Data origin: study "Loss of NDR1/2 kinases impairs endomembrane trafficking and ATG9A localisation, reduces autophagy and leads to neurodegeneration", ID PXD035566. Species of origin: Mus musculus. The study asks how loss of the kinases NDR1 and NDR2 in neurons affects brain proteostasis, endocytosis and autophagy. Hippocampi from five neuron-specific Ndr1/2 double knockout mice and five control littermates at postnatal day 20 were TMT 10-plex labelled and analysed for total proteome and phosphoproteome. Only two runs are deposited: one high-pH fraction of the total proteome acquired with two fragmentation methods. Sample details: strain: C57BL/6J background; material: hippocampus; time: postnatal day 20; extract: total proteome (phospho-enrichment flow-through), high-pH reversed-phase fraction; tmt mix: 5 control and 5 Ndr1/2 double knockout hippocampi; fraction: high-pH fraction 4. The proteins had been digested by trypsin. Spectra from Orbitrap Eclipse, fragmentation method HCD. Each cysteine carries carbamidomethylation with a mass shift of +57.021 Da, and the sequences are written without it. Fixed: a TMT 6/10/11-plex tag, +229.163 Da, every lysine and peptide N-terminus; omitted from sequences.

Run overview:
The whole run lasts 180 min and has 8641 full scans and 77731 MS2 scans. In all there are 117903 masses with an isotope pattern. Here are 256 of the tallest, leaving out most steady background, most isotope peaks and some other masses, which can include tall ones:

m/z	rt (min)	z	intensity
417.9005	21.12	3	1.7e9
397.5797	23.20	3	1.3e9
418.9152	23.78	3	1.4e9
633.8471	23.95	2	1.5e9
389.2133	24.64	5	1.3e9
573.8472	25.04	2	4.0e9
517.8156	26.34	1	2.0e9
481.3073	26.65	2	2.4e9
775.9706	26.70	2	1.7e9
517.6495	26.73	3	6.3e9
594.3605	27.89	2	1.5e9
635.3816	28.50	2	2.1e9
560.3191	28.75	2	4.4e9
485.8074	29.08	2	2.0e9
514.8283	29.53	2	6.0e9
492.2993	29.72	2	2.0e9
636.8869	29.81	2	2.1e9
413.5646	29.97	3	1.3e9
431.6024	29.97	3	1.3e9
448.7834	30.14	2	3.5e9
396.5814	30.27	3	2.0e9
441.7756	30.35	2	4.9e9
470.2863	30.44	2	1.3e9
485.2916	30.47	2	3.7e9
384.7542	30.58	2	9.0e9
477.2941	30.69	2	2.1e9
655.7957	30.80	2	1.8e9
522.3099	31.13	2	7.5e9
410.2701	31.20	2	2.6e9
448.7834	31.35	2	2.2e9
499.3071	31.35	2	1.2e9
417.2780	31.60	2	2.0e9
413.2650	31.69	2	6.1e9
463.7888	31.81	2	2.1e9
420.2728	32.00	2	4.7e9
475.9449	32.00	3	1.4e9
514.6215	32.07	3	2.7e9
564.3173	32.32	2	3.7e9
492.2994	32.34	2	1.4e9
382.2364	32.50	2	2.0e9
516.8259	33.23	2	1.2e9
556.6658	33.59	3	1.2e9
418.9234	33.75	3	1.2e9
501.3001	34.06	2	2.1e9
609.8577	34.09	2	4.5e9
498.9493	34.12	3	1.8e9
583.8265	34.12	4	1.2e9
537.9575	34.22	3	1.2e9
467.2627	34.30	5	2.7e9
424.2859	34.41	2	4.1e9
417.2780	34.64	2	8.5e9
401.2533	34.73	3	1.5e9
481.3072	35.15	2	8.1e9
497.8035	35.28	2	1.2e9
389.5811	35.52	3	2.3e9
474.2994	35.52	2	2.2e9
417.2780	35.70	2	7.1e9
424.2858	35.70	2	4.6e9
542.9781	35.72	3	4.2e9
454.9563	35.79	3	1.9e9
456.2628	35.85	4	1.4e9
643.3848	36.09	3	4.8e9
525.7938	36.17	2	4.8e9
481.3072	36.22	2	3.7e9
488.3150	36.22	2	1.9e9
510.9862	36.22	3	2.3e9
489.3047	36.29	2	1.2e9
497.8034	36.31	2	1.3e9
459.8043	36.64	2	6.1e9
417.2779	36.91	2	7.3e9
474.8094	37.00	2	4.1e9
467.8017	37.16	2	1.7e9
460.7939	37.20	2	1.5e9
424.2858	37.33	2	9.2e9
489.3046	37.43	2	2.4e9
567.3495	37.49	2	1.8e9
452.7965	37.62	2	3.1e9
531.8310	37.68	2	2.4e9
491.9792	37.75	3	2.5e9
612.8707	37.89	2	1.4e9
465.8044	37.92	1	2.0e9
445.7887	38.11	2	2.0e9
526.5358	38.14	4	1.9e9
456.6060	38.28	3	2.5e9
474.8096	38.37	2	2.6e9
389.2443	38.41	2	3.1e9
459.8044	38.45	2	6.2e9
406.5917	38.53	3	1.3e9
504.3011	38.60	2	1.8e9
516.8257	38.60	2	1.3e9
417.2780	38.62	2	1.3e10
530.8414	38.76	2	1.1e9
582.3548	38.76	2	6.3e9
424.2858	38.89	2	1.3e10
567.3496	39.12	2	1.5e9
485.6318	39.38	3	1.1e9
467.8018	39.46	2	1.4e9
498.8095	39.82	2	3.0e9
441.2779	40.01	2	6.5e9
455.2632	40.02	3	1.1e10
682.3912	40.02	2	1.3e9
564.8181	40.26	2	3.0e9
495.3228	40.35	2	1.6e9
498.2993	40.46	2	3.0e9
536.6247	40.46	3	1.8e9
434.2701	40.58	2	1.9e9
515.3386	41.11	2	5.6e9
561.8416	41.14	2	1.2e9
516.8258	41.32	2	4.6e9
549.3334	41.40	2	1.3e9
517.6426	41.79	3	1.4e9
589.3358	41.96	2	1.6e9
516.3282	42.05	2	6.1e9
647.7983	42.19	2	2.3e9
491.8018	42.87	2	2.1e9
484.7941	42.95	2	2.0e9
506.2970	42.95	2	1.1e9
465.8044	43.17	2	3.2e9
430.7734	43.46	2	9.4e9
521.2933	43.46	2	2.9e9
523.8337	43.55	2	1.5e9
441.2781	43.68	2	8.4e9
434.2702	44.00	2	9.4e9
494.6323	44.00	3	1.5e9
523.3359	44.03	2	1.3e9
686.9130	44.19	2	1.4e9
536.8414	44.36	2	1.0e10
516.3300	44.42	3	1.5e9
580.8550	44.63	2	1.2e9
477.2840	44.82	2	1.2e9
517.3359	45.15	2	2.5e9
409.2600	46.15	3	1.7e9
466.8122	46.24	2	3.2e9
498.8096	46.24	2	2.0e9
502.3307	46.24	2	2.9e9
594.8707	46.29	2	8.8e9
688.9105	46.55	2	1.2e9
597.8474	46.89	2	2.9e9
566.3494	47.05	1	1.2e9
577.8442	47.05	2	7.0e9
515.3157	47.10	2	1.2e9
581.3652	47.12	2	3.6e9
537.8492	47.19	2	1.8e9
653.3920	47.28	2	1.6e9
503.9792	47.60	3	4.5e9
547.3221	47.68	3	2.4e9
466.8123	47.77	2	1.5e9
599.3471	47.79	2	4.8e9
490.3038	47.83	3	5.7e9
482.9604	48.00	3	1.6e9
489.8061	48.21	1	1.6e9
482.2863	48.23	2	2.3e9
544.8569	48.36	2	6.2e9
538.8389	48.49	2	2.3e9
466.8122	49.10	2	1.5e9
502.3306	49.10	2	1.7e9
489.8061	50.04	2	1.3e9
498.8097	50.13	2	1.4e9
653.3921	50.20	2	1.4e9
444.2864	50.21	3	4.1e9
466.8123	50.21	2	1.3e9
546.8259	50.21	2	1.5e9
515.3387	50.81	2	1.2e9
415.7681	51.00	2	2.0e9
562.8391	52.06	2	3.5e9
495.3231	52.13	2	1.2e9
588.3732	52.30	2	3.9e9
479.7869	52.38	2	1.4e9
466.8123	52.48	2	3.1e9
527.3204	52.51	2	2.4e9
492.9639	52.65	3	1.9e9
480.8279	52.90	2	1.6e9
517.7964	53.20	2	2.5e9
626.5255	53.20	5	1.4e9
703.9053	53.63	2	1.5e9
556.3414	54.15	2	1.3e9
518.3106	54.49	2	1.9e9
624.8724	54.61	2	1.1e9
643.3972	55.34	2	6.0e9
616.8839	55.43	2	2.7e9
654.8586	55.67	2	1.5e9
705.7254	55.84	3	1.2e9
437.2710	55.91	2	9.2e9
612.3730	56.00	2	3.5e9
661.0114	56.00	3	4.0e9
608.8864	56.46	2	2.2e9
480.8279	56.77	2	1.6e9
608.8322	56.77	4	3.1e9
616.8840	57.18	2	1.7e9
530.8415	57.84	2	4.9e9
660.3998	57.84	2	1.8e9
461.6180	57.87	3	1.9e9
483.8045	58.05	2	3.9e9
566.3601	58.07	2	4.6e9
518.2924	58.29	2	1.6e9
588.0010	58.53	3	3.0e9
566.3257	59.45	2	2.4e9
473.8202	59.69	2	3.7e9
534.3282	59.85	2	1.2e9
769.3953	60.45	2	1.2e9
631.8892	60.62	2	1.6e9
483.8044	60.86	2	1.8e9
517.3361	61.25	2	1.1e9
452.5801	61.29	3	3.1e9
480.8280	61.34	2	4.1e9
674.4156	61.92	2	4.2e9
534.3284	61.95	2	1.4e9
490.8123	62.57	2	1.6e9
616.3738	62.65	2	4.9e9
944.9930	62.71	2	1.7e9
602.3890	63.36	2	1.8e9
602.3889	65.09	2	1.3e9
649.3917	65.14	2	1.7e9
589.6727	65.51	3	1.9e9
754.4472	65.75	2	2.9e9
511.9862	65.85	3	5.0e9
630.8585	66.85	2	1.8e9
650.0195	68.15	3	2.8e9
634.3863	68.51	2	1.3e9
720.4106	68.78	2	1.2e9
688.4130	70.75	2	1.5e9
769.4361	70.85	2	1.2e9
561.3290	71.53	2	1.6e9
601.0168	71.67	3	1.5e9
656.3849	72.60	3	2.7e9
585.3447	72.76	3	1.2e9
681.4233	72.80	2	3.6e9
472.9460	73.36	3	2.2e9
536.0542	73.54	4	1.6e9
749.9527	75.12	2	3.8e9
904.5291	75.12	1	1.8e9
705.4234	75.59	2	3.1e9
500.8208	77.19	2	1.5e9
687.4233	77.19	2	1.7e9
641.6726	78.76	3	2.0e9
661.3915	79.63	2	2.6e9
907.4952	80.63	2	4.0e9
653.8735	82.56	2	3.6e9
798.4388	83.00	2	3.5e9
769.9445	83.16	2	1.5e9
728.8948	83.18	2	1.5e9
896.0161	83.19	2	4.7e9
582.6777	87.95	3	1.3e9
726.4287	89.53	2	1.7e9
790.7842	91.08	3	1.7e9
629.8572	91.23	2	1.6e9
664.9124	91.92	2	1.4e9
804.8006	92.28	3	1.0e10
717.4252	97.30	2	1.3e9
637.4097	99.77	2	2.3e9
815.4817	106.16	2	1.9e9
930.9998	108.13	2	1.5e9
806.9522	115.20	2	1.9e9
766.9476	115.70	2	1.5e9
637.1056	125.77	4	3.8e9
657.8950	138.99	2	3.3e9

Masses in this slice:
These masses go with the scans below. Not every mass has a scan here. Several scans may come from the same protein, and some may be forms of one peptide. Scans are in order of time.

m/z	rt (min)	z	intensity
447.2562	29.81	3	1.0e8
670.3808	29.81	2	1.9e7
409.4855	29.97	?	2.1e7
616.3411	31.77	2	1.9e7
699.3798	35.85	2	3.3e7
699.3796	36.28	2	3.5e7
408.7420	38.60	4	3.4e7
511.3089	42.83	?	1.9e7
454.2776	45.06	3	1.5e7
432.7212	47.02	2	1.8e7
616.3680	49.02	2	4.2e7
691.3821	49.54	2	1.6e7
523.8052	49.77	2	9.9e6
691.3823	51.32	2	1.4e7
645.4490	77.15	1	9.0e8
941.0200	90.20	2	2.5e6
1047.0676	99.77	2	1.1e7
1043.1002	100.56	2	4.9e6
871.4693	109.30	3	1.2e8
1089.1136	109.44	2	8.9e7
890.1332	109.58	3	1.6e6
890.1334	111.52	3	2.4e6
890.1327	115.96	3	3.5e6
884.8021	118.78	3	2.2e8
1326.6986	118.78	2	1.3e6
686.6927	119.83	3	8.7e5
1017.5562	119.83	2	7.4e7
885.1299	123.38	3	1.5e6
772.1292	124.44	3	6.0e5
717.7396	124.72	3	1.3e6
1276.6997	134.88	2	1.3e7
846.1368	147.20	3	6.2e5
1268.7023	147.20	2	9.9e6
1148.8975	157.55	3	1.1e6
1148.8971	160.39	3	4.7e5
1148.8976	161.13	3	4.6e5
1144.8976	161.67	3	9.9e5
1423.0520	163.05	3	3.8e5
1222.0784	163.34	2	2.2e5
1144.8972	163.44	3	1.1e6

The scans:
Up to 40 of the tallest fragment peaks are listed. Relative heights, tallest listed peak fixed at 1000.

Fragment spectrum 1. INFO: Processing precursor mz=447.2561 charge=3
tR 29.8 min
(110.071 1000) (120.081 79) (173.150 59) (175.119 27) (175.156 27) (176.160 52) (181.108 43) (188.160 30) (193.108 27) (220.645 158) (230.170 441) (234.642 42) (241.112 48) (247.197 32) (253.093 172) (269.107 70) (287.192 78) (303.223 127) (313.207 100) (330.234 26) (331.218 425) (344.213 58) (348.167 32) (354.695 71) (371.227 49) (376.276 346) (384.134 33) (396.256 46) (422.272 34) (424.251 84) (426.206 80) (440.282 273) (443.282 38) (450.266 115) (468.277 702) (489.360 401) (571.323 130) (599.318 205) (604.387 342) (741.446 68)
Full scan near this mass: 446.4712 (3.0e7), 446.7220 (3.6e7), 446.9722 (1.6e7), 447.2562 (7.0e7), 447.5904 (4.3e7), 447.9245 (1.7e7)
Ranked matches:
* THMHDLK 0.99
Source protein: Septin-5 (Septin5, Q9Z2Q6)
Identified fragments:
y(1) 376.276
y(2) 489.360
y(3) 604.387
y(4) 741.446
y(4)^2+ 371.227
b(1) 331.218
b(2) 468.277
b(2)^2+ 234.642
b(3) 599.318
b(5)^2+ 426.206
b(2)-18 450.266
a(1) 303.223
a(2) 440.282
a(3) 571.323
int HM-28 241.112
int HD 253.093
int HM 269.107
int MHD 384.134
imm. H 110.071
cleaved tag 230.170

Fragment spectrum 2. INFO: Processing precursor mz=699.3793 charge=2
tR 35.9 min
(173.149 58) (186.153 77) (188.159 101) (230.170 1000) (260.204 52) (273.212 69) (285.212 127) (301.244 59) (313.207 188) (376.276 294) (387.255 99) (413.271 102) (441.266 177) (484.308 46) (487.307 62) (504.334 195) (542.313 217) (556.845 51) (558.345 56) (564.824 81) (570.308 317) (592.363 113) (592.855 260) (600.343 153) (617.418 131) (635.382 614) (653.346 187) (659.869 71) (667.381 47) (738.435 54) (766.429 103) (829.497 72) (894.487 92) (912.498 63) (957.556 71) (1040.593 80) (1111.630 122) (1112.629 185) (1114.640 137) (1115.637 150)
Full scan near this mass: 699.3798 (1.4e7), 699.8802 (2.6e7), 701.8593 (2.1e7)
Ranked matches:
* M[Oxidation]QEM[Oxidation]LQK 0.90
Source protein: Septin-5 (Septin5, Q9Z2Q6)
Identified fragments:
y(1) 376.276
y(2) 504.334
y(3) 617.418
y(2)-17 487.307
y(5)-64 829.497
y(6)-64 957.556
b(2)-64 441.266
b(3)-64 570.308
precursor-64^2+ 667.381
cleaved tag 230.170

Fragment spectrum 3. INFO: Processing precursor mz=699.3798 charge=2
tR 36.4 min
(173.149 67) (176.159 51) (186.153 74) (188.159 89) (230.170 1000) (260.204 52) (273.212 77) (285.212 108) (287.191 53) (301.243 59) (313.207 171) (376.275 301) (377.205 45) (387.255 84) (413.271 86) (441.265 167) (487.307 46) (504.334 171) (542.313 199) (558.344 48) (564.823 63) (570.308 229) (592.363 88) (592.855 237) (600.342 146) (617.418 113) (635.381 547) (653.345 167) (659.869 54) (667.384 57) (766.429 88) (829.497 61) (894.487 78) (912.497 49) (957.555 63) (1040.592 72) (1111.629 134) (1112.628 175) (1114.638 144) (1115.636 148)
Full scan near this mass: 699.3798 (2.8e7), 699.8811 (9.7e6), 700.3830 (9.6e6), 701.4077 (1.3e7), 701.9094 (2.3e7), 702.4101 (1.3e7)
Same precursor as scan 2. Shared peaks include that scan's y(1), y(2) and y(3).
Ranked matches:
* M[Oxidation]QEM[Oxidation]LQK 0.90
Source protein: Septin-5 (Septin5, Q9Z2Q6)
Identified fragments:
y(1) 376.275
y(2) 504.334
y(3) 617.418
b(1) 377.205
y(2)-17 487.307
y(5)-64 829.497
y(6)-64 957.555
b(2)-64 441.265
b(3)-64 570.308
precursor-64^2+ 667.384
cleaved tag 230.170

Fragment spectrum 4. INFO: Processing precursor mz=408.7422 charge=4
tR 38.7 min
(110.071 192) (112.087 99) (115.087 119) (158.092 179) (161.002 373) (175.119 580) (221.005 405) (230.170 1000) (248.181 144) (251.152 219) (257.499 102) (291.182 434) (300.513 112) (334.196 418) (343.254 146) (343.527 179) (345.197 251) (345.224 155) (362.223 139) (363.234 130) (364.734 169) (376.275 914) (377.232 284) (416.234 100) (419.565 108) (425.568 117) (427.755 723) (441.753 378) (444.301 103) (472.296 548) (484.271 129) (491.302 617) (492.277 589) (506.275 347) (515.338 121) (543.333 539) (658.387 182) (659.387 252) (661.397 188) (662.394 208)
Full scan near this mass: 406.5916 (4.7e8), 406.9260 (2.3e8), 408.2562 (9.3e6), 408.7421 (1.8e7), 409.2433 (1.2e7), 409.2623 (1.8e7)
Ranked matches:
* DRIREEIDK 0.99
Source protein: Septin-5 (Septin5, Q9Z2Q6)
Identified fragments:
y(1) 376.275
y(2) 491.302
b(1) 345.197
b(2)^2+ 251.152
b(4)^3+ 257.499
b(5)^3+ 300.513
b(6)^3+ 343.527
b(8)^3+ 419.565
b(2)-17 484.271
b(4)-17^2+ 377.232
b(5)-17^2+ 441.753
b(6)-17^2+ 506.275
imm. R-17 112.087
cleaved tag 230.170

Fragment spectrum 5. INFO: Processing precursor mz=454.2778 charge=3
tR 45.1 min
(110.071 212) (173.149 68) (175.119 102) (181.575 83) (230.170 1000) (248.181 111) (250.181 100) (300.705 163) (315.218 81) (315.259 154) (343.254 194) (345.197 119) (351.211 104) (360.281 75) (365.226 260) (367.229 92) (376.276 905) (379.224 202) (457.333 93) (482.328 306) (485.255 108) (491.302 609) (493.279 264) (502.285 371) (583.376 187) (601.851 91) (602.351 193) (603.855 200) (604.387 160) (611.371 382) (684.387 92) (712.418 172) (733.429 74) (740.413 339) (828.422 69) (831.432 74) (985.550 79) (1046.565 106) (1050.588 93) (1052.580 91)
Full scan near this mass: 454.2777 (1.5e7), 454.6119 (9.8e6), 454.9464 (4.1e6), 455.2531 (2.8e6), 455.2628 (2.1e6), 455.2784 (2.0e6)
Ranked matches:
* IREEIDK 0.99
Source protein: Septin-5 (Septin5, Q9Z2Q6)
Identified fragments:
y(1) 376.276
y(2) 491.302
y(3) 604.387
y(4) 733.429
b(1) 343.254
b(2)^2+ 250.181
b(4)^2+ 379.224
b(6) 985.550
b(6)^2+ 493.279
b(2)-17 482.328
b(3)-17 611.371
b(4)-17 740.413
a(1) 315.259
cleaved tag 230.170

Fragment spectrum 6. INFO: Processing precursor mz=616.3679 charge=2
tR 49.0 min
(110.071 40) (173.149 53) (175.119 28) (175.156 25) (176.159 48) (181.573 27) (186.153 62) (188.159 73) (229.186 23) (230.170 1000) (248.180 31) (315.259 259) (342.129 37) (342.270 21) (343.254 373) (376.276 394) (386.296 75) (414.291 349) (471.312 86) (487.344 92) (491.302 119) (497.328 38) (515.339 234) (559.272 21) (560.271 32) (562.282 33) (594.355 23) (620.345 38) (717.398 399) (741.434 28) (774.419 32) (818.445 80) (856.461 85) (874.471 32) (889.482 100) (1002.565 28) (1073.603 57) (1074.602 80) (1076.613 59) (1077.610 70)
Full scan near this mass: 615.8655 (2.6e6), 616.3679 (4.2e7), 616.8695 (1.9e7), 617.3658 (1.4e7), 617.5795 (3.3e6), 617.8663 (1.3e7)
Ranked matches:
* LATPEDK 0.99
Source protein: Septin-5 (Septin5, Q9Z2Q6) (or a close relative)
Identified fragments:
y(1) 376.276
y(2) 491.302
y(3) 620.345
y(4) 717.398
y(5) 818.445
y(6) 889.482
b(1) 343.254
b(2) 414.291
b(3) 515.339
b(5) 741.434
b(6) 856.461
b(3)-18 497.328
a(1) 315.259
a(2) 386.296
a(3) 487.344
int PED 342.129
cleaved tag 230.170

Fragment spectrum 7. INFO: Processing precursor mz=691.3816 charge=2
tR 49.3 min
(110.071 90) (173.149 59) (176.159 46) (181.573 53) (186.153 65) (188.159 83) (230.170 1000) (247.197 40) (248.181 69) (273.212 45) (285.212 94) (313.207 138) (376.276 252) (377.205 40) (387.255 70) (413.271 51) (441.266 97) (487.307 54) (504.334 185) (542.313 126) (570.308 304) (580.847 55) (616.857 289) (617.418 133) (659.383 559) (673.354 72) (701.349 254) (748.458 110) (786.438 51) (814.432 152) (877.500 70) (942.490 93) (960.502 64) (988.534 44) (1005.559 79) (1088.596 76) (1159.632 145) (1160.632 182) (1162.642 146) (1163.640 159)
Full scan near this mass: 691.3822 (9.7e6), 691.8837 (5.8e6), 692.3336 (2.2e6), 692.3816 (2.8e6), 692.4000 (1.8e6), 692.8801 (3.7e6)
Relative to scan 2, this peptide measures about 16.00 Da lighter. Shared peaks include that scan's y(1), y(2) and y(3).
Ranked matches:
* M[Oxidation]QEMLQK 0.99
Source protein: Septin-5 (Septin5, Q9Z2Q6)
Identified fragments:
y(1) 376.276
y(2) 504.334
y(3) 617.418
y(4) 748.458
y(5) 877.500
y(6) 1005.559
b(1) 377.205
y(2)-17 487.307
y(6)-17 988.534
b(2)-64 441.266
b(3)-64 570.308
b(4)-64 701.349
b(5)-64 814.432
b(6)-64 942.490
precursor-64^2+ 659.383
cleaved tag 230.170

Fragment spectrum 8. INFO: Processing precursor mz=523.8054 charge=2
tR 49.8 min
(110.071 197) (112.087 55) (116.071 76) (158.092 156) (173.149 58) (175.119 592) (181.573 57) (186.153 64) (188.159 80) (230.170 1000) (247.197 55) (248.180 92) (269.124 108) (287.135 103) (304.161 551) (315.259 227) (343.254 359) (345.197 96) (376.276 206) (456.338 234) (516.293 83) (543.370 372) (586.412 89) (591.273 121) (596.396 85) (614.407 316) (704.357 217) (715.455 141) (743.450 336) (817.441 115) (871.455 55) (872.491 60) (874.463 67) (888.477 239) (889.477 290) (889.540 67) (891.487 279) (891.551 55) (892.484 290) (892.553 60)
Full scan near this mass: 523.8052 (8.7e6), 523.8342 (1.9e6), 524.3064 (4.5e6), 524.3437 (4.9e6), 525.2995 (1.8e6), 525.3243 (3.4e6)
Ranked matches:
* LLSAEER 0.99
Source protein: Septin-5 (Septin5, Q9Z2Q6) (or a close relative)
Identified fragments:
y(1) 175.119
y(2) 304.161
y(5) 591.273
y(6) 704.357
b(1) 343.254
b(2) 456.338
b(3) 543.370
b(4) 614.407
b(5) 743.450
b(6) 872.491
y(1)-17 158.092
y(2)-17 287.135
b(4)-18 596.396
a(1) 315.259
a(4) 586.412
a(5) 715.455
imm. R-17 112.087
cleaved tag 230.170

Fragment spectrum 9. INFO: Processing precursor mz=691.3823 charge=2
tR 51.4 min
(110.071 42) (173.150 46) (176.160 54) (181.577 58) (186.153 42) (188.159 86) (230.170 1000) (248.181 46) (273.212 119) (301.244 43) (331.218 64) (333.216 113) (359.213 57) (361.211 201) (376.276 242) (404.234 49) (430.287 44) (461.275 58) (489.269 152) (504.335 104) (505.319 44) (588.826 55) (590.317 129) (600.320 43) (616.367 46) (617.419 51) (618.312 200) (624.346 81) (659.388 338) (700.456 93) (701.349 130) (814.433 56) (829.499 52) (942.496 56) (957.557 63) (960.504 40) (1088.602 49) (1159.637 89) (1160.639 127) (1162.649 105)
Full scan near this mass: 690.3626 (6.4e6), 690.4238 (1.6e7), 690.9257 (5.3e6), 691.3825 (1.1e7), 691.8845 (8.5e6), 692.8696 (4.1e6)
The same precursor as scan 7, but 2 min later. A modification may sit on another residue here, which would move the fragments between the two sites. Shared peaks include scan 7's y(1), y(2) and y(3).
Ranked matches:
* MQEM[Oxidation]LQK 0.98
Source protein: Septin-5 (Septin5, Q9Z2Q6)
Identified fragments:
y(1) 376.276
y(2) 504.335
y(3) 617.419
b(1) 361.211
b(2) 489.269
b(3) 618.312
y(4)-64 700.456
y(5)-64 829.499
y(6)-64 957.557
b(4)-64 701.349
b(5)-64 814.433
b(6)-64 942.496
a(1) 333.216
a(2) 461.275
a(3) 590.317
precursor-64^2+ 659.388
cleaved tag 230.170

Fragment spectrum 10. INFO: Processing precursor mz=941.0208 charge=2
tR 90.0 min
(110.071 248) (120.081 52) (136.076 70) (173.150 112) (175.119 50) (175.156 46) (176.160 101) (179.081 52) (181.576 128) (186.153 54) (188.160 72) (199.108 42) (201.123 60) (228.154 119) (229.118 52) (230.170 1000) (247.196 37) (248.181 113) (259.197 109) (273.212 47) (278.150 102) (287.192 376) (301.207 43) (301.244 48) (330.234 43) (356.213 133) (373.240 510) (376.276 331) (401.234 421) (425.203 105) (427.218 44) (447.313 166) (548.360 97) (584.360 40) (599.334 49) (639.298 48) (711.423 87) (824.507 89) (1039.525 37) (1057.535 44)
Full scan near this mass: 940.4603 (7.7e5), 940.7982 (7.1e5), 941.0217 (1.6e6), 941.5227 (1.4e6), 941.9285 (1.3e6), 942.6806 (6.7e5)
Ranked matches: not identified

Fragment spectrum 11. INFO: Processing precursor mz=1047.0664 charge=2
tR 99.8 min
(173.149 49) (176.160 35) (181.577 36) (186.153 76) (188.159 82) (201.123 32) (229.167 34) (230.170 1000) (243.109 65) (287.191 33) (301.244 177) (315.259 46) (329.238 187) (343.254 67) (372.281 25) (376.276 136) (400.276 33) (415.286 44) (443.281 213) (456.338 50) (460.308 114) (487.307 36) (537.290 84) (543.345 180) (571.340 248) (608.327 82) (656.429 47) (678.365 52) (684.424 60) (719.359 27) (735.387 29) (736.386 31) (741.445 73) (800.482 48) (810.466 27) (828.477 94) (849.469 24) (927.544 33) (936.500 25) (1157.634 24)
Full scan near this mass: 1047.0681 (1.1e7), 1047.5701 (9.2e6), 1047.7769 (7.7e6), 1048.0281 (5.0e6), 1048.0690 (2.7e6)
Ranked matches: no reliable match

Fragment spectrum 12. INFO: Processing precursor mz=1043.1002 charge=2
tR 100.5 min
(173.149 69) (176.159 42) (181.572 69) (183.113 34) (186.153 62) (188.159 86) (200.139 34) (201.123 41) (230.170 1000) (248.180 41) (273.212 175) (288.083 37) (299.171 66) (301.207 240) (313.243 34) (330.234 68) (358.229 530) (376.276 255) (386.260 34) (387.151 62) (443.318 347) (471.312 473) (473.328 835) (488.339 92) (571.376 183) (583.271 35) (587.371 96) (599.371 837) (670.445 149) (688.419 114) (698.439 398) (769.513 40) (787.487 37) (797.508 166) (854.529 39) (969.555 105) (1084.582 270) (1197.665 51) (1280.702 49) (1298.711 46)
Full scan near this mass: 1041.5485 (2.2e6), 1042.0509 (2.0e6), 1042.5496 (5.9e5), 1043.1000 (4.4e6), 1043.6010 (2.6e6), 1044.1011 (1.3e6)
Ranked matches:
* AGIQVVGDDLTVTNPK 0.99
Source protein: Alpha-enolase (Eno1, P17182)
Identified fragments:
y(1) 376.276
y(2) 473.328
y(3) 587.371
y(4) 688.419
y(5) 787.487
b(1) 301.207
b(2) 358.229
b(3) 471.312
b(4) 599.371
b(5) 698.439
b(6) 797.508
b(7) 854.529
b(8) 969.555
b(9) 1084.582
b(10) 1197.665
b(11) 1298.711
b(11)-18 1280.702
a(1) 273.212
a(2) 330.234
a(3) 443.318
a(4) 571.376
a(5) 670.445
a(6) 769.513
int TV-18 183.113
int TV 201.123
int GDD 288.083
int GIQ 299.171
int VGDD 387.151
cleaved tag 230.170

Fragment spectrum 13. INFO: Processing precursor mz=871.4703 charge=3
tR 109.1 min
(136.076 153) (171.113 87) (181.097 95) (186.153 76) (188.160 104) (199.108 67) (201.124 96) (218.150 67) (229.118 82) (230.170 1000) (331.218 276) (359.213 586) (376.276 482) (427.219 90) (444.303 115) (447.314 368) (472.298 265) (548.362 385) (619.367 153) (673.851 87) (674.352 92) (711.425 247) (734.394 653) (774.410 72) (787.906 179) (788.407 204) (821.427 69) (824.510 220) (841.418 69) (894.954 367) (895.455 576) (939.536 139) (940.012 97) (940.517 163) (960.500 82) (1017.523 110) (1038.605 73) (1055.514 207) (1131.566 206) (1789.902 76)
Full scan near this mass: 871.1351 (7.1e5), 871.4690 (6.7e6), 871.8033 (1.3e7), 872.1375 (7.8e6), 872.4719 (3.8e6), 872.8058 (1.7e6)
Ranked matches:
* EIFDSRGNPTVEVDLYTAK 0.99
Source protein: Alpha-enolase (Eno1, P17182)
Identified fragments:
y(1) 376.276
y(2) 447.314
y(3) 548.362
y(4) 711.425
y(5) 824.510
y(6) 939.536
y(7) 1038.605
y(15)^2+ 940.012
b(1) 359.213
b(2) 472.298
b(3) 619.367
b(4) 734.394
b(5) 821.427
b(10)^2+ 673.851
b(12)^2+ 787.906
b(14)^2+ 894.954
b(6)-17 960.500
b(7)-17 1017.523
b(8)-17 1131.566
a(1) 331.218
a(2) 444.303
int PT-28 171.113
int PT-18 181.097
int PT 199.108
int TV 201.124
int VE 229.118
int PTVE 427.219
imm. Y 136.076
cleaved tag 230.170
b(10)^2+ iso1 674.352
b(12)^2+ iso1 788.407
b(14)^2+ iso1 895.455
y(15)^2+ iso1 940.517

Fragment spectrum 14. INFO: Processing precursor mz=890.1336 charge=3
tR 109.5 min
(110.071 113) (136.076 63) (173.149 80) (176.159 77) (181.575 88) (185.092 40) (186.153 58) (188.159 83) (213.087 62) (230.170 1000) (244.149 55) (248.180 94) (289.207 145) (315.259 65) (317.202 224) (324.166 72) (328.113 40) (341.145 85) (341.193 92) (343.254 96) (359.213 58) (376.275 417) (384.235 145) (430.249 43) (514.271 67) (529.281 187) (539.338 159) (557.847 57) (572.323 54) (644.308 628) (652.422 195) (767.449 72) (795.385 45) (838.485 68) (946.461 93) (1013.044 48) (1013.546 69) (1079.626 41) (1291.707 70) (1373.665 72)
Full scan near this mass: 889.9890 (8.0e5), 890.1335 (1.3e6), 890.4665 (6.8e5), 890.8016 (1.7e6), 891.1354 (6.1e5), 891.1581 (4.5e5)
Ranked matches:
* SPDDP[Oxidation]SRYITPDQLADLYK 0.65
Source protein: Alpha-enolase (Eno1, P17182), if the peptide is right
Identified fragments:
y(1) 376.275
y(2) 539.338
y(3) 652.422
y(4) 767.449
y(5) 838.485
y(7) 1079.626
y(9) 1291.707
y(15)^2+ 1013.044
b(1) 317.202
b(3) 529.281
b(4) 644.308
b(12)^2+ 795.385
a(1) 289.207
int PD-28 185.092
int PD 213.087
int PDD 328.113
int PDQ 341.145
imm. Y 136.076
cleaved tag 230.170
y(15)^2+ iso1 1013.546

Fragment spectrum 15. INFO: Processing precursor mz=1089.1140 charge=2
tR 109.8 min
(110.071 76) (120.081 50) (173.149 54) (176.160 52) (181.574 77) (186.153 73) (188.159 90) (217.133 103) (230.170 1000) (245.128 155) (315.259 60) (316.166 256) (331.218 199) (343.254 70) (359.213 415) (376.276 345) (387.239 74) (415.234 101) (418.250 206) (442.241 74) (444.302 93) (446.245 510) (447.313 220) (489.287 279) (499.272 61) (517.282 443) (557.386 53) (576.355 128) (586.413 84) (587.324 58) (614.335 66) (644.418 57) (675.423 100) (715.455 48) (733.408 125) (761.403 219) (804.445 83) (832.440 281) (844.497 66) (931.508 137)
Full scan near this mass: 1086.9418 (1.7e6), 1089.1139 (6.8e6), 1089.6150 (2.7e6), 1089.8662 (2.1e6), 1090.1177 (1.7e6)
Ranked matches:
* ESAPFAVIGSNTVVEAK 0.99
Source protein: Septin-5 (Septin5, Q9Z2Q6)
Identified fragments:
y(1) 376.276
y(2) 447.313
y(3) 576.355
y(4) 675.423
b(1) 359.213
b(2) 446.245
b(3) 517.282
b(4) 614.335
b(5) 761.403
b(6) 832.440
b(7) 931.508
b(3)-18 499.272
a(1) 331.218
a(2) 418.250
a(3) 489.287
a(5) 733.408
a(6) 804.445
int PF-28 217.133
int PF 245.128
int APF 316.166
int PFAV 415.234
imm. F 120.081
cleaved tag 230.170

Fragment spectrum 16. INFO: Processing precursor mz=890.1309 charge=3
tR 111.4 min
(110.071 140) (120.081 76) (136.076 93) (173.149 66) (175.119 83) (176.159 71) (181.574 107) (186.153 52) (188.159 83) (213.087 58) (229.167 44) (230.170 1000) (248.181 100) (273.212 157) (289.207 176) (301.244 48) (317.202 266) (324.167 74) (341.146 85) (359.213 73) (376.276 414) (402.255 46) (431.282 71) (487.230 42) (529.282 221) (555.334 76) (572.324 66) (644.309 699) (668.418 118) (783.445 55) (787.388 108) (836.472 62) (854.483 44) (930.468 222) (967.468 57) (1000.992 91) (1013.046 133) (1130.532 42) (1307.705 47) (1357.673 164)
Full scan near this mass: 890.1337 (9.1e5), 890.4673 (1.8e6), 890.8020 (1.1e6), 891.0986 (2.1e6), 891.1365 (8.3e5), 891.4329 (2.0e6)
Ranked matches: unassigned

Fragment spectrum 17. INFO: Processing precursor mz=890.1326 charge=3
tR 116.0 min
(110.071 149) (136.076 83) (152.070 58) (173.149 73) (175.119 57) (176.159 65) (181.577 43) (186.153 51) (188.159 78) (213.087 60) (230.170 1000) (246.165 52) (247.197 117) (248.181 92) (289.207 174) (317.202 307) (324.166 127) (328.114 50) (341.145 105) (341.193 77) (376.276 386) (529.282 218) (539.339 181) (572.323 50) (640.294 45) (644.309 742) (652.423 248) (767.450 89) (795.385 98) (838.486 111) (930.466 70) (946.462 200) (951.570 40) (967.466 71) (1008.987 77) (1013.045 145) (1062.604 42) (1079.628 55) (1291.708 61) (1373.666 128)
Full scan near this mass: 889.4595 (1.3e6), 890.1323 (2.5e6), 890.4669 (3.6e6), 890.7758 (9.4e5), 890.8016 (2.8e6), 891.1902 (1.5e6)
Ranked matches:
* SPDDP[Oxidation]SRYITPDQLADLYK 0.40
* SPDDPSRYITP[Oxidation]DQLADLYK 0.15
Source protein: Alpha-enolase (Eno1, P17182), if the peptide is right
Identified fragments (best match):
y(1) 376.276
y(2) 539.339
y(3) 652.423
y(4) 767.450
y(5) 838.486
y(6) 951.570
y(7) 1079.628
y(9) 1291.708
y(15)^2+ 1013.045
b(1) 317.202
b(3) 529.282
b(4) 644.309
b(12)^2+ 795.385
b(16)^2+ 1008.987
y(7)-17 1062.604
a(1) 289.207
int PD 213.087
int PDD 328.114
int PDQ 341.145
int PDQLAD 640.294
imm. Y 136.076
cleaved tag 230.170

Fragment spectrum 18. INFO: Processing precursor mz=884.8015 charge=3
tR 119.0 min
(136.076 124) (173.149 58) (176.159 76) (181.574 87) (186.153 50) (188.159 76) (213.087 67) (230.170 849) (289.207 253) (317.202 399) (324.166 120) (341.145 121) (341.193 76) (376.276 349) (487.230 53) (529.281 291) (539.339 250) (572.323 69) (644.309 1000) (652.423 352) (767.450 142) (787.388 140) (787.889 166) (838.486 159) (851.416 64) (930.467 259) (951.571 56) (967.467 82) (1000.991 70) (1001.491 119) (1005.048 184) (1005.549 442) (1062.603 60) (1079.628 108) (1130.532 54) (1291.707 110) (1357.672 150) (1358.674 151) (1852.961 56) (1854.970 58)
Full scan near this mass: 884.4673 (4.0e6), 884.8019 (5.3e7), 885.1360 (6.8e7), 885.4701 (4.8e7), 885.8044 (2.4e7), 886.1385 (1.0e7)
Ranked matches:
* SPDDPSRYITPDQLADLYK 0.99
Source protein: Alpha-enolase (Eno1, P17182)
Identified fragments:
y(1) 376.276
y(2) 539.339
y(3) 652.423
y(4) 767.450
y(5) 838.486
y(6) 951.571
y(7) 1079.628
y(9) 1291.707
y(15)^2+ 1005.048
b(1) 317.202
b(3) 529.281
b(4) 644.309
b(12)^2+ 787.388
b(13)^2+ 851.416
b(16)^2+ 1000.991
y(7)-17 1062.603
b(7)-17 967.467
b(8)-17 1130.532
a(1) 289.207
int PD 213.087
int PDQ 341.145
int PSR 341.193
imm. Y 136.076
cleaved tag 230.170
b(12)^2+ iso1 787.889
b(16)^2+ iso1 1001.491

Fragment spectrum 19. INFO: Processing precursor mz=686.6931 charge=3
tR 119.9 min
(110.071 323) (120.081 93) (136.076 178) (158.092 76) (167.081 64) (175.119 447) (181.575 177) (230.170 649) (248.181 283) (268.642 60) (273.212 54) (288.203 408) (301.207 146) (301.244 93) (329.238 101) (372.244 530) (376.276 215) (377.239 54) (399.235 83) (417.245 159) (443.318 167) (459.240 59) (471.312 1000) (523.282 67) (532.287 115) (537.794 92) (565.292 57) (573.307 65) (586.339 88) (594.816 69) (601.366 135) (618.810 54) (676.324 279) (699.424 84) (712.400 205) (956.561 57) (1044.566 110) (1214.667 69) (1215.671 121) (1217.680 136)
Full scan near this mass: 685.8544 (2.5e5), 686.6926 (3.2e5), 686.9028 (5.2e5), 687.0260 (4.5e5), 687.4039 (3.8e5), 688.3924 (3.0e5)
Ranked matches: no peptide assigned

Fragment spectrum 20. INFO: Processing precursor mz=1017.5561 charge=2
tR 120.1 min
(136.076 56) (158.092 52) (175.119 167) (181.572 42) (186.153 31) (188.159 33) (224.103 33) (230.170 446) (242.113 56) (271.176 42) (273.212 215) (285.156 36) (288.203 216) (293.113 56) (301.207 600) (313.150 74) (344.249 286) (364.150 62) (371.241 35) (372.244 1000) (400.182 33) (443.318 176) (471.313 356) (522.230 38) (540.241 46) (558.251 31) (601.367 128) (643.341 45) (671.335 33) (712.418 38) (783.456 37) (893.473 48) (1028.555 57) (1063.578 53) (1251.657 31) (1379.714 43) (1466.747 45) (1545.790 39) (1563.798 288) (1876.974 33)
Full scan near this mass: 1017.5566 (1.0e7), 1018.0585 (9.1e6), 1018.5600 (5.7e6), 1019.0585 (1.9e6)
Ranked matches:
* AAVPSGASTGIYEALELR 0.99
Source protein: Alpha-enolase (Eno1, P17182) (or a close relative)
Identified fragments:
y(1) 175.119
y(2) 288.203
y(5) 601.367
y(7) 893.473
y(9) 1063.578
y(11) 1251.657
y(13) 1379.714
y(14) 1466.747
y(15) 1563.798
b(1) 301.207
b(2) 372.244
b(3) 471.313
b(6) 712.418
b(7) 783.456
b(10) 1028.555
y(1)-17 158.092
y(2)-17 271.176
y(15)-18 1545.790
a(1) 273.212
a(2) 344.249
a(3) 443.318
int PSG-18 224.103
int PSG 242.113
int YE 293.113
int PSGA 313.150
int YEA 364.150
int PSGAS 400.182
imm. Y 136.076
cleaved tag 230.170

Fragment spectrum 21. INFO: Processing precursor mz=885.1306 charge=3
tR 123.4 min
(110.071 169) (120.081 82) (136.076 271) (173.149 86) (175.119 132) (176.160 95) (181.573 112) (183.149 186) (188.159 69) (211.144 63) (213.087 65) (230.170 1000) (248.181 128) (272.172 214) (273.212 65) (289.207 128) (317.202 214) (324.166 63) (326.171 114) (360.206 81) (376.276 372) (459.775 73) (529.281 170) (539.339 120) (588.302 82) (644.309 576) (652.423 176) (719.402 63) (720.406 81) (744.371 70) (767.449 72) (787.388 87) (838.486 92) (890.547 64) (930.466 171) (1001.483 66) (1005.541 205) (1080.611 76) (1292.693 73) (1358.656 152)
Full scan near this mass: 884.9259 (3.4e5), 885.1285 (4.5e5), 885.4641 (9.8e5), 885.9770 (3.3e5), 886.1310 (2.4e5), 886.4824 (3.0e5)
Compared with scan 18, the neutral mass is about 0.99 Da heavier. Recurring here: that scan's b(3), b(4), b(12)^2+, y(1), y(2), y(3), y(4) and y(5). Shifted by that mass, divided by the ion's charge: that scan's b(16)^2+ to 1001.483, y(7) to 1080.611, y(9) to 1292.693, y(15)^2+ to 1005.541.
Ranked matches:
* SPDDPSRYITPDQ[Deamidated]LADLYK 0.98
Source protein: Alpha-enolase (Eno1, P17182)
Identified fragments:
y(1) 376.276
y(2) 539.339
y(3) 652.423
y(4) 767.449
y(5) 838.486
y(7) 1080.611
y(9) 1292.693
y(15)^2+ 1005.541
b(1) 317.202
b(3) 529.281
b(4) 644.309
b(12)^2+ 787.388
b(16)^2+ 1001.483
a(1) 289.207
int PD 213.087
imm. Y 136.076
cleaved tag 230.170

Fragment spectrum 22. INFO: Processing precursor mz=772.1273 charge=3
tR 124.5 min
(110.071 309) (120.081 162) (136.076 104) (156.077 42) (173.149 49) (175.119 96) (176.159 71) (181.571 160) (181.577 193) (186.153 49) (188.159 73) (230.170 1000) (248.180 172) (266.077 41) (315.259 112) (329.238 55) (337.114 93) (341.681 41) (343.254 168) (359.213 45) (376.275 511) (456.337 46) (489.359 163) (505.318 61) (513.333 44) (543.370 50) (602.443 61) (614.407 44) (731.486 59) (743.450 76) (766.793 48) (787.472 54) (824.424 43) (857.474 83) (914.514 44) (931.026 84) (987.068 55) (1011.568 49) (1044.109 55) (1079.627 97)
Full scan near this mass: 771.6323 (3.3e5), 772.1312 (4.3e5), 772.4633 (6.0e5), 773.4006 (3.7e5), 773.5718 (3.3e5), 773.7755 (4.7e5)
Relative to scan 8, this peptide measures about 1267.76 Da heavier. Recurring here: scan 8's b(1), b(2), b(3), b(4) and b(5).
Ranked matches:
* LLSAEERINQTVEILK 0.99
Source protein: Septin-5 (Septin5, Q9Z2Q6)
Identified fragments:
y(1) 376.275
y(2) 489.359
y(3) 602.443
y(4) 731.486
b(1) 343.254
b(2) 456.337
b(3) 543.370
b(4) 614.407
b(5) 743.450
b(7)-17 1011.568
a(1) 315.259
cleaved tag 230.170

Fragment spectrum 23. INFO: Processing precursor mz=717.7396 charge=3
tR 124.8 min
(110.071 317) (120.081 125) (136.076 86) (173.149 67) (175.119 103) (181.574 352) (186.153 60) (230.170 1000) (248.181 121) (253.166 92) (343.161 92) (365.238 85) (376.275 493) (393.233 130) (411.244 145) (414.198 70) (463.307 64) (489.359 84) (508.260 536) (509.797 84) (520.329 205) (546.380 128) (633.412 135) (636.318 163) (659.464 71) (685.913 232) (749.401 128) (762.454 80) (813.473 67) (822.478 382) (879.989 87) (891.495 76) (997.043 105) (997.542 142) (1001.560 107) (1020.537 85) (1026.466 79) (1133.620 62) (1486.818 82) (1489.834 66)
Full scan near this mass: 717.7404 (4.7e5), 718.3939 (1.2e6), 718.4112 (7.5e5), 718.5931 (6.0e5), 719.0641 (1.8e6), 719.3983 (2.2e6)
Ranked matches:
* YN[Deamidated]QILRIEEELGSK 0.99
Source protein: Alpha-enolase (Eno1, P17182)
Identified fragments:
y(1) 376.275
y(2) 463.307
y(3) 520.329
y(4) 633.412
y(5) 762.454
y(6) 891.495
y(7) 1020.537
y(8) 1133.620
y(12)^2+ 822.478
y(13)^2+ 879.989
b(1) 393.233
b(2) 508.260
b(3) 636.318
b(4) 749.401
b(6)^2+ 509.797
y(12)-18^2+ 813.473
b(6)-17 1001.560
a(1) 365.238
imm. Y 136.076
cleaved tag 230.170

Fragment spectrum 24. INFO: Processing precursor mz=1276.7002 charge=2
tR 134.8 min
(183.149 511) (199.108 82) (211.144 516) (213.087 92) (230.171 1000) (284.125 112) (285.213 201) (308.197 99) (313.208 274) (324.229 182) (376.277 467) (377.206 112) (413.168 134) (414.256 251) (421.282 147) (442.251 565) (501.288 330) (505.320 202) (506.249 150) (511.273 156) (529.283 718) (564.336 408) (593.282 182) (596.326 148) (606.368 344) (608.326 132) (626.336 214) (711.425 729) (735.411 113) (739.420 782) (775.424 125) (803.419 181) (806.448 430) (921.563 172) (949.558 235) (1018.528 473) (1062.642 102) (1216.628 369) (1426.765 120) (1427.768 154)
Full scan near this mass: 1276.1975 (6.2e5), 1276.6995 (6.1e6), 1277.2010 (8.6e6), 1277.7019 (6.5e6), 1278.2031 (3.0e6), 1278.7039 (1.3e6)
Ranked matches:
* M[Oxidation]ESPIPILPLPTPDAETEK 0.99
Source protein: Septin-5 (Septin5, Q9Z2Q6)
Identified fragments:
y(1) 376.277
y(2) 505.320
y(3) 606.368
y(4) 735.411
y(5) 806.448
y(7) 1018.528
y(9) 1216.628
y(11) 1426.765
b(1) 377.206
b(2) 506.249
b(3) 593.282
b(5) 803.419
b(2)-64 442.251
b(3)-64 529.283
b(4)-64 626.336
b(5)-64 739.420
b(7)-64 949.558
b(8)-64 1062.642
a(5) 775.424
int PDA 284.125
int PIP 308.197
int IPI 324.229
int PDAE 413.168
int PIPI 421.282
cleaved tag 230.171
y(11) iso1 1427.768

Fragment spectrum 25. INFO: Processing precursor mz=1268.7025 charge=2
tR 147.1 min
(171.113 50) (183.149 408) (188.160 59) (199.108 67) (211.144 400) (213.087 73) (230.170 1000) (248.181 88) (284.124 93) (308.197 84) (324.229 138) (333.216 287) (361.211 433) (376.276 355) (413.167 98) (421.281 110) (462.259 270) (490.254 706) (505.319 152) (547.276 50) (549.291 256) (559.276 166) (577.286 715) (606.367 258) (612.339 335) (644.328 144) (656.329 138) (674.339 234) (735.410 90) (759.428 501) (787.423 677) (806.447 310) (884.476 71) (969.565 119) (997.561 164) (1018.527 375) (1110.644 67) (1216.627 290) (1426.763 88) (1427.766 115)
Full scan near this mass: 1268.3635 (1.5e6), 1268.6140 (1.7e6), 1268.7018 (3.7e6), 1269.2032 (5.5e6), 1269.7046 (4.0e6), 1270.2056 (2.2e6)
Against scan 24, the neutral mass is about 16.00 Da lighter. The peaks in common include scan 24's y(1), y(2), y(3), y(4), y(5), y(7), y(9) and y(11). Shifted by that mass: scan 24's b(1) to 361.211, b(2) to 490.254, b(3) to 577.286, b(5) to 787.423.
Ranked matches:
* MESPIPILPLPTPDAETEK 0.99
Source protein: Septin-5 (Septin5, Q9Z2Q6)
Identified fragments:
y(1) 376.276
y(2) 505.319
y(3) 606.367
y(4) 735.410
y(5) 806.447
y(7) 1018.527
y(9) 1216.627
y(11) 1426.763
b(1) 361.211
b(2) 490.254
b(3) 577.286
b(4) 674.339
b(5) 787.423
b(6) 884.476
b(7) 997.561
b(8) 1110.644
b(3)-18 559.276
b(4)-18 656.329
a(1) 333.216
a(2) 462.259
a(3) 549.291
a(5) 759.428
a(7) 969.565
int PT-28 171.113
int PI-28 183.149
int PT 199.108
int PI 211.144
int PD 213.087
int PDA 284.124
int PIP 308.197
int IPI 324.229
int PDAE 413.167
int PIPI 421.281
cleaved tag 230.170
y(11) iso1 1427.766

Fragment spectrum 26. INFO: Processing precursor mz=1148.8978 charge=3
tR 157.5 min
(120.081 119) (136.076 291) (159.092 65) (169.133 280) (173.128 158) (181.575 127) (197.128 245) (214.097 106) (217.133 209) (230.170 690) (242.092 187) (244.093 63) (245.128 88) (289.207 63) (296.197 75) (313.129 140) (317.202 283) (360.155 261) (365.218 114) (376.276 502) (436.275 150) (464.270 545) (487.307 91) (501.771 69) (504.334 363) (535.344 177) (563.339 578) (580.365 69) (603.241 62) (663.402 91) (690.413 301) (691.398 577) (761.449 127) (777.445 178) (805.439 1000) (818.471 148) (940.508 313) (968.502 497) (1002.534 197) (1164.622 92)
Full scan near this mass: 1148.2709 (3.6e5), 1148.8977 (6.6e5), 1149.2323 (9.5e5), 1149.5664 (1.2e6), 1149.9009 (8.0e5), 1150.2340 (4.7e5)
Ranked matches:
* SFVQNYPVVSIEDPFDQDDW[Oxidation]GAWQK 0.60
Source protein: Alpha-enolase (Eno1, P17182), if the peptide is right
Identified fragments:
y(1) 376.276
y(2) 504.334
y(3) 690.413
y(4) 761.449
y(5) 818.471
b(1) 317.202
b(2) 464.270
b(3) 563.339
b(4) 691.398
b(5) 805.439
b(6) 968.502
b(8) 1164.622
y(2)-17 487.307
a(1) 289.207
a(2) 436.275
a(3) 535.344
a(4) 663.402
a(5) 777.445
a(6) 940.508
int PV-28 169.133
int PV 197.128
int PF-28 217.133
int DQ 244.093
int PF 245.128
int PVV 296.197
int DPF 360.155
int PFDQD 603.241
imm. F 120.081
imm. Y 136.076
imm. W 159.092
cleaved tag 230.170

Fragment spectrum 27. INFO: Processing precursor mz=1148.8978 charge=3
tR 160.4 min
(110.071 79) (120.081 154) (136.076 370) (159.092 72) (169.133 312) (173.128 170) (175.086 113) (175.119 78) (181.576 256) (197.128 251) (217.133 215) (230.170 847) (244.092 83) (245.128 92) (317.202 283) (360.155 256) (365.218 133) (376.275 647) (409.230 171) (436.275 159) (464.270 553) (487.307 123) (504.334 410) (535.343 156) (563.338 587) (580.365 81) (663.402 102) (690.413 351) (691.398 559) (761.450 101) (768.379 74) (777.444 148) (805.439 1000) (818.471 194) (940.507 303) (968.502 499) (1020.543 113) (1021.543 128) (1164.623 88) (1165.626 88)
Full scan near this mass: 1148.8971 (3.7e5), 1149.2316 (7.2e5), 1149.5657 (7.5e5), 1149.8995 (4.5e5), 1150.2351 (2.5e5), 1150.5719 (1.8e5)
Ranked matches:
* SFVQNYPVVSIEDPFDQDDW[Oxidation]GAWQK 0.90
Source protein: Alpha-enolase (Eno1, P17182)
Identified fragments:
y(1) 376.275
y(2) 504.334
y(3) 690.413
y(4) 761.450
y(5) 818.471
y(6) 1020.543
b(1) 317.202
b(2) 464.270
b(3) 563.338
b(4) 691.398
b(5) 805.439
b(6) 968.502
b(8) 1164.623
y(2)-17 487.307
a(2) 436.275
a(3) 535.343
a(4) 663.402
a(5) 777.444
a(6) 940.507
int PV-28 169.133
int PV 197.128
int PF-28 217.133
int DQ 244.092
int PF 245.128
int DPF 360.155
imm. F 120.081
imm. Y 136.076
imm. W 159.092
cleaved tag 230.170
y(6) iso1 1021.543
b(8) iso1 1165.626

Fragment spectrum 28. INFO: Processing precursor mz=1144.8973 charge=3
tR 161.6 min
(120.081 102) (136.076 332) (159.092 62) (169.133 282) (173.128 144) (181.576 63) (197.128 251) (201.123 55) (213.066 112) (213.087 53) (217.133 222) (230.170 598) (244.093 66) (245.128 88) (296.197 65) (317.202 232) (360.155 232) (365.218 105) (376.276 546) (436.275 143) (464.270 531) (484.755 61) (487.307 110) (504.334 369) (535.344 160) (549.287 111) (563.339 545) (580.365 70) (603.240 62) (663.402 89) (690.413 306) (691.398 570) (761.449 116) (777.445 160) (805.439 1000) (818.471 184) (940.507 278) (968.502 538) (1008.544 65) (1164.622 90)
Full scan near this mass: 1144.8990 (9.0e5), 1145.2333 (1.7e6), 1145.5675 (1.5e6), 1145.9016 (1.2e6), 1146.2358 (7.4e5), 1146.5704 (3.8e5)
Relative to scan 27, this peptide measures about 12.00 Da lighter. Shared peaks include scan 27's b(5), b(6), b(8), y(1), y(2), y(3), y(4) and y(5). Shifted by that mass: scan 27's y(6) to 1008.544.
Ranked matches:
* SFVQNYPVVSIEDPFDQDDW[Trp->Kynurenin]GAWQK 0.90
Source protein: Alpha-enolase (Eno1, P17182)
Identified fragments:
y(1) 376.276
y(2) 504.334
y(3) 690.413
y(4) 761.449
y(5) 818.471
y(6) 1008.544
b(1) 317.202
b(2) 464.270
b(3) 563.339
b(4) 691.398
b(5) 805.439
b(6) 968.502
b(8) 1164.622
y(2)-17 487.307
a(2) 436.275
a(3) 535.344
a(4) 663.402
a(5) 777.445
a(6) 940.507
int PV-28 169.133
int SI-28 173.128
int PV 197.128
int SI 201.123
int DP 213.087
int PF-28 217.133
int DQ 244.093
int PF 245.128
int PVV 296.197
int DPF 360.155
int PFDQD 603.240
imm. F 120.081
imm. Y 136.076
imm. W 159.092
cleaved tag 230.170

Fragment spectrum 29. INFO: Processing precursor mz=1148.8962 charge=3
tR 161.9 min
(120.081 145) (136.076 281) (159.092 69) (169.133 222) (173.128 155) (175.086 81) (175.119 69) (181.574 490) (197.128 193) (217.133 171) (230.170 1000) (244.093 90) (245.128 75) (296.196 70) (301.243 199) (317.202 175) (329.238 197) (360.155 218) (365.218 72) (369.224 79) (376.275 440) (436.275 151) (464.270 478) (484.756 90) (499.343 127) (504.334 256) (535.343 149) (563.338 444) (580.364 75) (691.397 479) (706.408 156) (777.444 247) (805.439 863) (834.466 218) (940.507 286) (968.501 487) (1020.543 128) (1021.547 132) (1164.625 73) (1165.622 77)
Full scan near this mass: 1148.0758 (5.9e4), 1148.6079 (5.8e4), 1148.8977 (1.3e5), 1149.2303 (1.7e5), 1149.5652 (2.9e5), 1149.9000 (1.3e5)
The same precursor as scan 27, but 2 min later. A modification may sit on another residue here, which would move the fragments between the two sites. Shared peaks include that scan's b(3), b(4), b(5), b(6), b(8), y(1), y(2) and y(6).
Ranked matches:
* SFVQNYPVVSIEDPFDQDDWGAW[Oxidation]QK 0.90
Source protein: Alpha-enolase (Eno1, P17182)
Identified fragments:
y(1) 376.275
y(2) 504.334
y(3) 706.408
y(4) 777.444
y(5) 834.466
y(6) 1020.543
b(1) 317.202
b(2) 464.270
b(3) 563.338
b(4) 691.397
b(5) 805.439
b(6) 968.501
b(8) 1164.625
a(2) 436.275
a(3) 535.343
a(6) 940.507
int PV-28 169.133
int PV 197.128
int PF-28 217.133
int DQ 244.093
int PF 245.128
int PVV 296.196
int DPF 360.155
imm. F 120.081
imm. Y 136.076
imm. W 159.092
cleaved tag 230.170
y(6) iso1 1021.547
b(8) iso1 1165.622

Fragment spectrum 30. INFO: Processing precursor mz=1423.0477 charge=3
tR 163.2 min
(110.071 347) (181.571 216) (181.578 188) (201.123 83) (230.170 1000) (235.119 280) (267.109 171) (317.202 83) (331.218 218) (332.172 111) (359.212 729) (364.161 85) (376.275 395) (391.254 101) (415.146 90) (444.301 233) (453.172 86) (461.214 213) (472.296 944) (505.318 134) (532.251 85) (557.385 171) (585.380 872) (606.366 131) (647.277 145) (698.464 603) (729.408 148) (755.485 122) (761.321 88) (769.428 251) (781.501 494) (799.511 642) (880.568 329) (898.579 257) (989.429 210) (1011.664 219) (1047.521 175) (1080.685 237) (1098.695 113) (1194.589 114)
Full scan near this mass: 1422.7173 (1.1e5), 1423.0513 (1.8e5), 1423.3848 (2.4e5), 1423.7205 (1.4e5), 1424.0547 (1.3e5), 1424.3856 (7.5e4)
Ranked matches: no peptide assigned

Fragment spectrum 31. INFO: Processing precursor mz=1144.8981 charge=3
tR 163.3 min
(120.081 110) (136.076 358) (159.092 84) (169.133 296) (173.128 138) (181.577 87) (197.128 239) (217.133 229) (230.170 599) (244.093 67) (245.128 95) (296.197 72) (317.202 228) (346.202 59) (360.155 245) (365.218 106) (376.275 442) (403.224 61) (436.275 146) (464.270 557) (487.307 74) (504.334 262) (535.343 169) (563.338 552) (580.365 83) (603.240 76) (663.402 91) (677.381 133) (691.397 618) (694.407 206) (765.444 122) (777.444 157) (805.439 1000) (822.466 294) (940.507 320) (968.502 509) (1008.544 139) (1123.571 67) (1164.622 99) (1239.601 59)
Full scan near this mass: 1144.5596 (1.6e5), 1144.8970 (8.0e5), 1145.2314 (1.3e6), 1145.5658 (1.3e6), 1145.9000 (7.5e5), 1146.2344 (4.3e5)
The same precursor as scan 28, but 2 min later. A modification may sit on another residue here, which would move the fragments between the two sites. The peaks in common include that scan's b(3), b(4), b(5), b(6), b(8), y(1), y(2) and y(6).
Ranked matches:
* SFVQNYPVVSIEDPFDQDDWGAW[Trp->Kynurenin]QK 0.90
Source protein: Alpha-enolase (Eno1, P17182)
Identified fragments:
y(1) 376.275
y(2) 504.334
y(3) 694.407
y(4) 765.444
y(5) 822.466
y(6) 1008.544
y(7) 1123.571
b(1) 317.202
b(2) 464.270
b(3) 563.338
b(4) 691.397
b(5) 805.439
b(6) 968.502
b(8) 1164.622
y(2)-17 487.307
y(3)-17 677.381
y(5)-17^2+ 403.224
a(2) 436.275
a(3) 535.343
a(4) 663.402
a(5) 777.444
a(6) 940.507
int PV-28 169.133
int PV 197.128
int PF-28 217.133
int DQ 244.093
int PF 245.128
int PVV 296.197
int DPF 360.155
int PFDQD 603.240
imm. F 120.081
imm. Y 136.076
imm. W 159.092
cleaved tag 230.170

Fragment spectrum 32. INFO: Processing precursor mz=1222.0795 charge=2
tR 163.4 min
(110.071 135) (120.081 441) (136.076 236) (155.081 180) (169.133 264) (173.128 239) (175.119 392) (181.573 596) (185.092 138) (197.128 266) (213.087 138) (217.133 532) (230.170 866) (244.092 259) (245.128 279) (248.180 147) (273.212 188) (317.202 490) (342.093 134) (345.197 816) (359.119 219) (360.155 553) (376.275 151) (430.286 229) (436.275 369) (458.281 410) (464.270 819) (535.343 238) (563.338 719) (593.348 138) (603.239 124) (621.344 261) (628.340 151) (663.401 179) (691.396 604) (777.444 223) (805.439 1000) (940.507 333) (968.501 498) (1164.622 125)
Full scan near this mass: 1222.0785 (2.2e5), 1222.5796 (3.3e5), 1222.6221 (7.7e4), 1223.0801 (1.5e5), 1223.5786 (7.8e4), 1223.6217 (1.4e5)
Relative to scan 28, this peptide measures about 989.53 Da lighter. Shared peaks include scan 28's b(1), b(2), b(3), b(4), b(5), b(6) and b(8).
Ranked matches:
* SFVQNYPVVSIEDPFDQDD 0.80
Source protein: Alpha-enolase (Eno1, P17182), if the peptide is right
Identified fragments:
b(1) 317.202
b(2) 464.270
b(3) 563.338
b(4) 691.396
b(5) 805.439
b(6) 968.501
b(8) 1164.622
y(3)-18 359.119
a(2) 436.275
a(3) 535.343
a(4) 663.401
a(5) 777.444
a(6) 940.507
int PV-28 169.133
int DP-28 185.092
int PV 197.128
int DP 213.087
int PF-28 217.133
int DQ 244.092
int PF 245.128
int DPF 360.155
int PFDQD 603.239
imm. F 120.081
imm. Y 136.076
cleaved tag 230.170

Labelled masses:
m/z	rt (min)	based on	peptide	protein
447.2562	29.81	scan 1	THMHDLK	Septin5
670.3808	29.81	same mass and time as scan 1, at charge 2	THMHDLK	Septin5
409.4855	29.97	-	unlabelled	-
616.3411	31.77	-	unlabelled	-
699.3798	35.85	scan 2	M[Oxidation]QEM[Oxidation]LQK	Septin5
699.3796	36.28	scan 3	M[Oxidation]QEM[Oxidation]LQK	Septin5
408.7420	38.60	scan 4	DRIREEIDK	Septin5
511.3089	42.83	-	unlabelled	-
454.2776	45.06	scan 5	IREEIDK	Septin5
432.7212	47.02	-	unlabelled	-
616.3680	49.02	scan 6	LATPEDK	Septin5 (or a close relative)
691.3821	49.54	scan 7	M[Oxidation]QEMLQK	Septin5
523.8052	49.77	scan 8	LLSAEER	Septin5 (or a close relative)
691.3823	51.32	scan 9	MQEM[Oxidation]LQK	Septin5
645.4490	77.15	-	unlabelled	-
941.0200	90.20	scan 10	unlabelled	-
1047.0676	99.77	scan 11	unlabelled	-
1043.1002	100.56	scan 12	AGIQVVGDDLTVTNPK	Eno1
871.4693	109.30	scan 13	EIFDSRGNPTVEVDLYTAK	Eno1
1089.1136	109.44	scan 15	ESAPFAVIGSNTVVEAK	Septin5
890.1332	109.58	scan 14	SPDDP[Oxidation]SRYITPDQLADLYK (uncertain)	Eno1, if the peptide is right
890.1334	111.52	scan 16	unlabelled	-
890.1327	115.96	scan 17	SPDDP[Oxidation]SRYITPDQLADLYK (only a guess)	Eno1, if the peptide is right
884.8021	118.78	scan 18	SPDDPSRYITPDQLADLYK	Eno1
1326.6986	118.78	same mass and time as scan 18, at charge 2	SPDDPSRYITPDQLADLYK	Eno1
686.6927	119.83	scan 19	unlabelled	-
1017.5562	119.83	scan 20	AAVPSGASTGIYEALELR	Eno1 (or a close relative)
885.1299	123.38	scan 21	SPDDPSRYITPDQ[Deamidated]LADLYK	Eno1
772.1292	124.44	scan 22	LLSAEERINQTVEILK	Septin5
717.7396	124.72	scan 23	YN[Deamidated]QILRIEEELGSK	Eno1
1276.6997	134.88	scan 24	M[Oxidation]ESPIPILPLPTPDAETEK	Septin5
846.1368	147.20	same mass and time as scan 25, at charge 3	MESPIPILPLPTPDAETEK	Septin5
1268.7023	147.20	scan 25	MESPIPILPLPTPDAETEK	Septin5
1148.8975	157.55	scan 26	SFVQNYPVVSIEDPFDQDDW[Oxidation]GAWQK (uncertain)	Eno1, if the peptide is right
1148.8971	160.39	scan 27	SFVQNYPVVSIEDPFDQDDW[Oxidation]GAWQK	Eno1
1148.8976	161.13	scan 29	SFVQNYPVVSIEDPFDQDDWGAW[Oxidation]QK	Eno1
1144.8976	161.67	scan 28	SFVQNYPVVSIEDPFDQDDW[Trp->Kynurenin]GAWQK	Eno1
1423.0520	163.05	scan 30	unlabelled	-
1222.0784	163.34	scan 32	SFVQNYPVVSIEDPFDQDD (uncertain)	Eno1, if the peptide is right
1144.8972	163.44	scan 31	SFVQNYPVVSIEDPFDQDDWGAW[Trp->Kynurenin]QK	Eno1

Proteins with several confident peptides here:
- Scans 1, 2, 3, 4, 5, 6, 7, 8, 9, 15, 22, 24 and 25: 9 peptides of Septin-5 (Septin5, Q9Z2Q6). These scans cover residues 11-17, 75-90, 204-212, 240-256, 290-296, 325-343 and 355-361 of its 369 residues. 2 of the peptides could also come from a close relative.
- Scans 12, 13, 18, 20, 21, 23, 27, 28, 29 and 31: 6 peptides of Alpha-enolase (Eno1, P17182). These scans cover residues 10-28, 33-50, 263-306, 311-326 and 407-420 of its 434 residues. 1 of the peptides could also come from a close relative. Scans 14, 17, 26 and 32 may belong here too.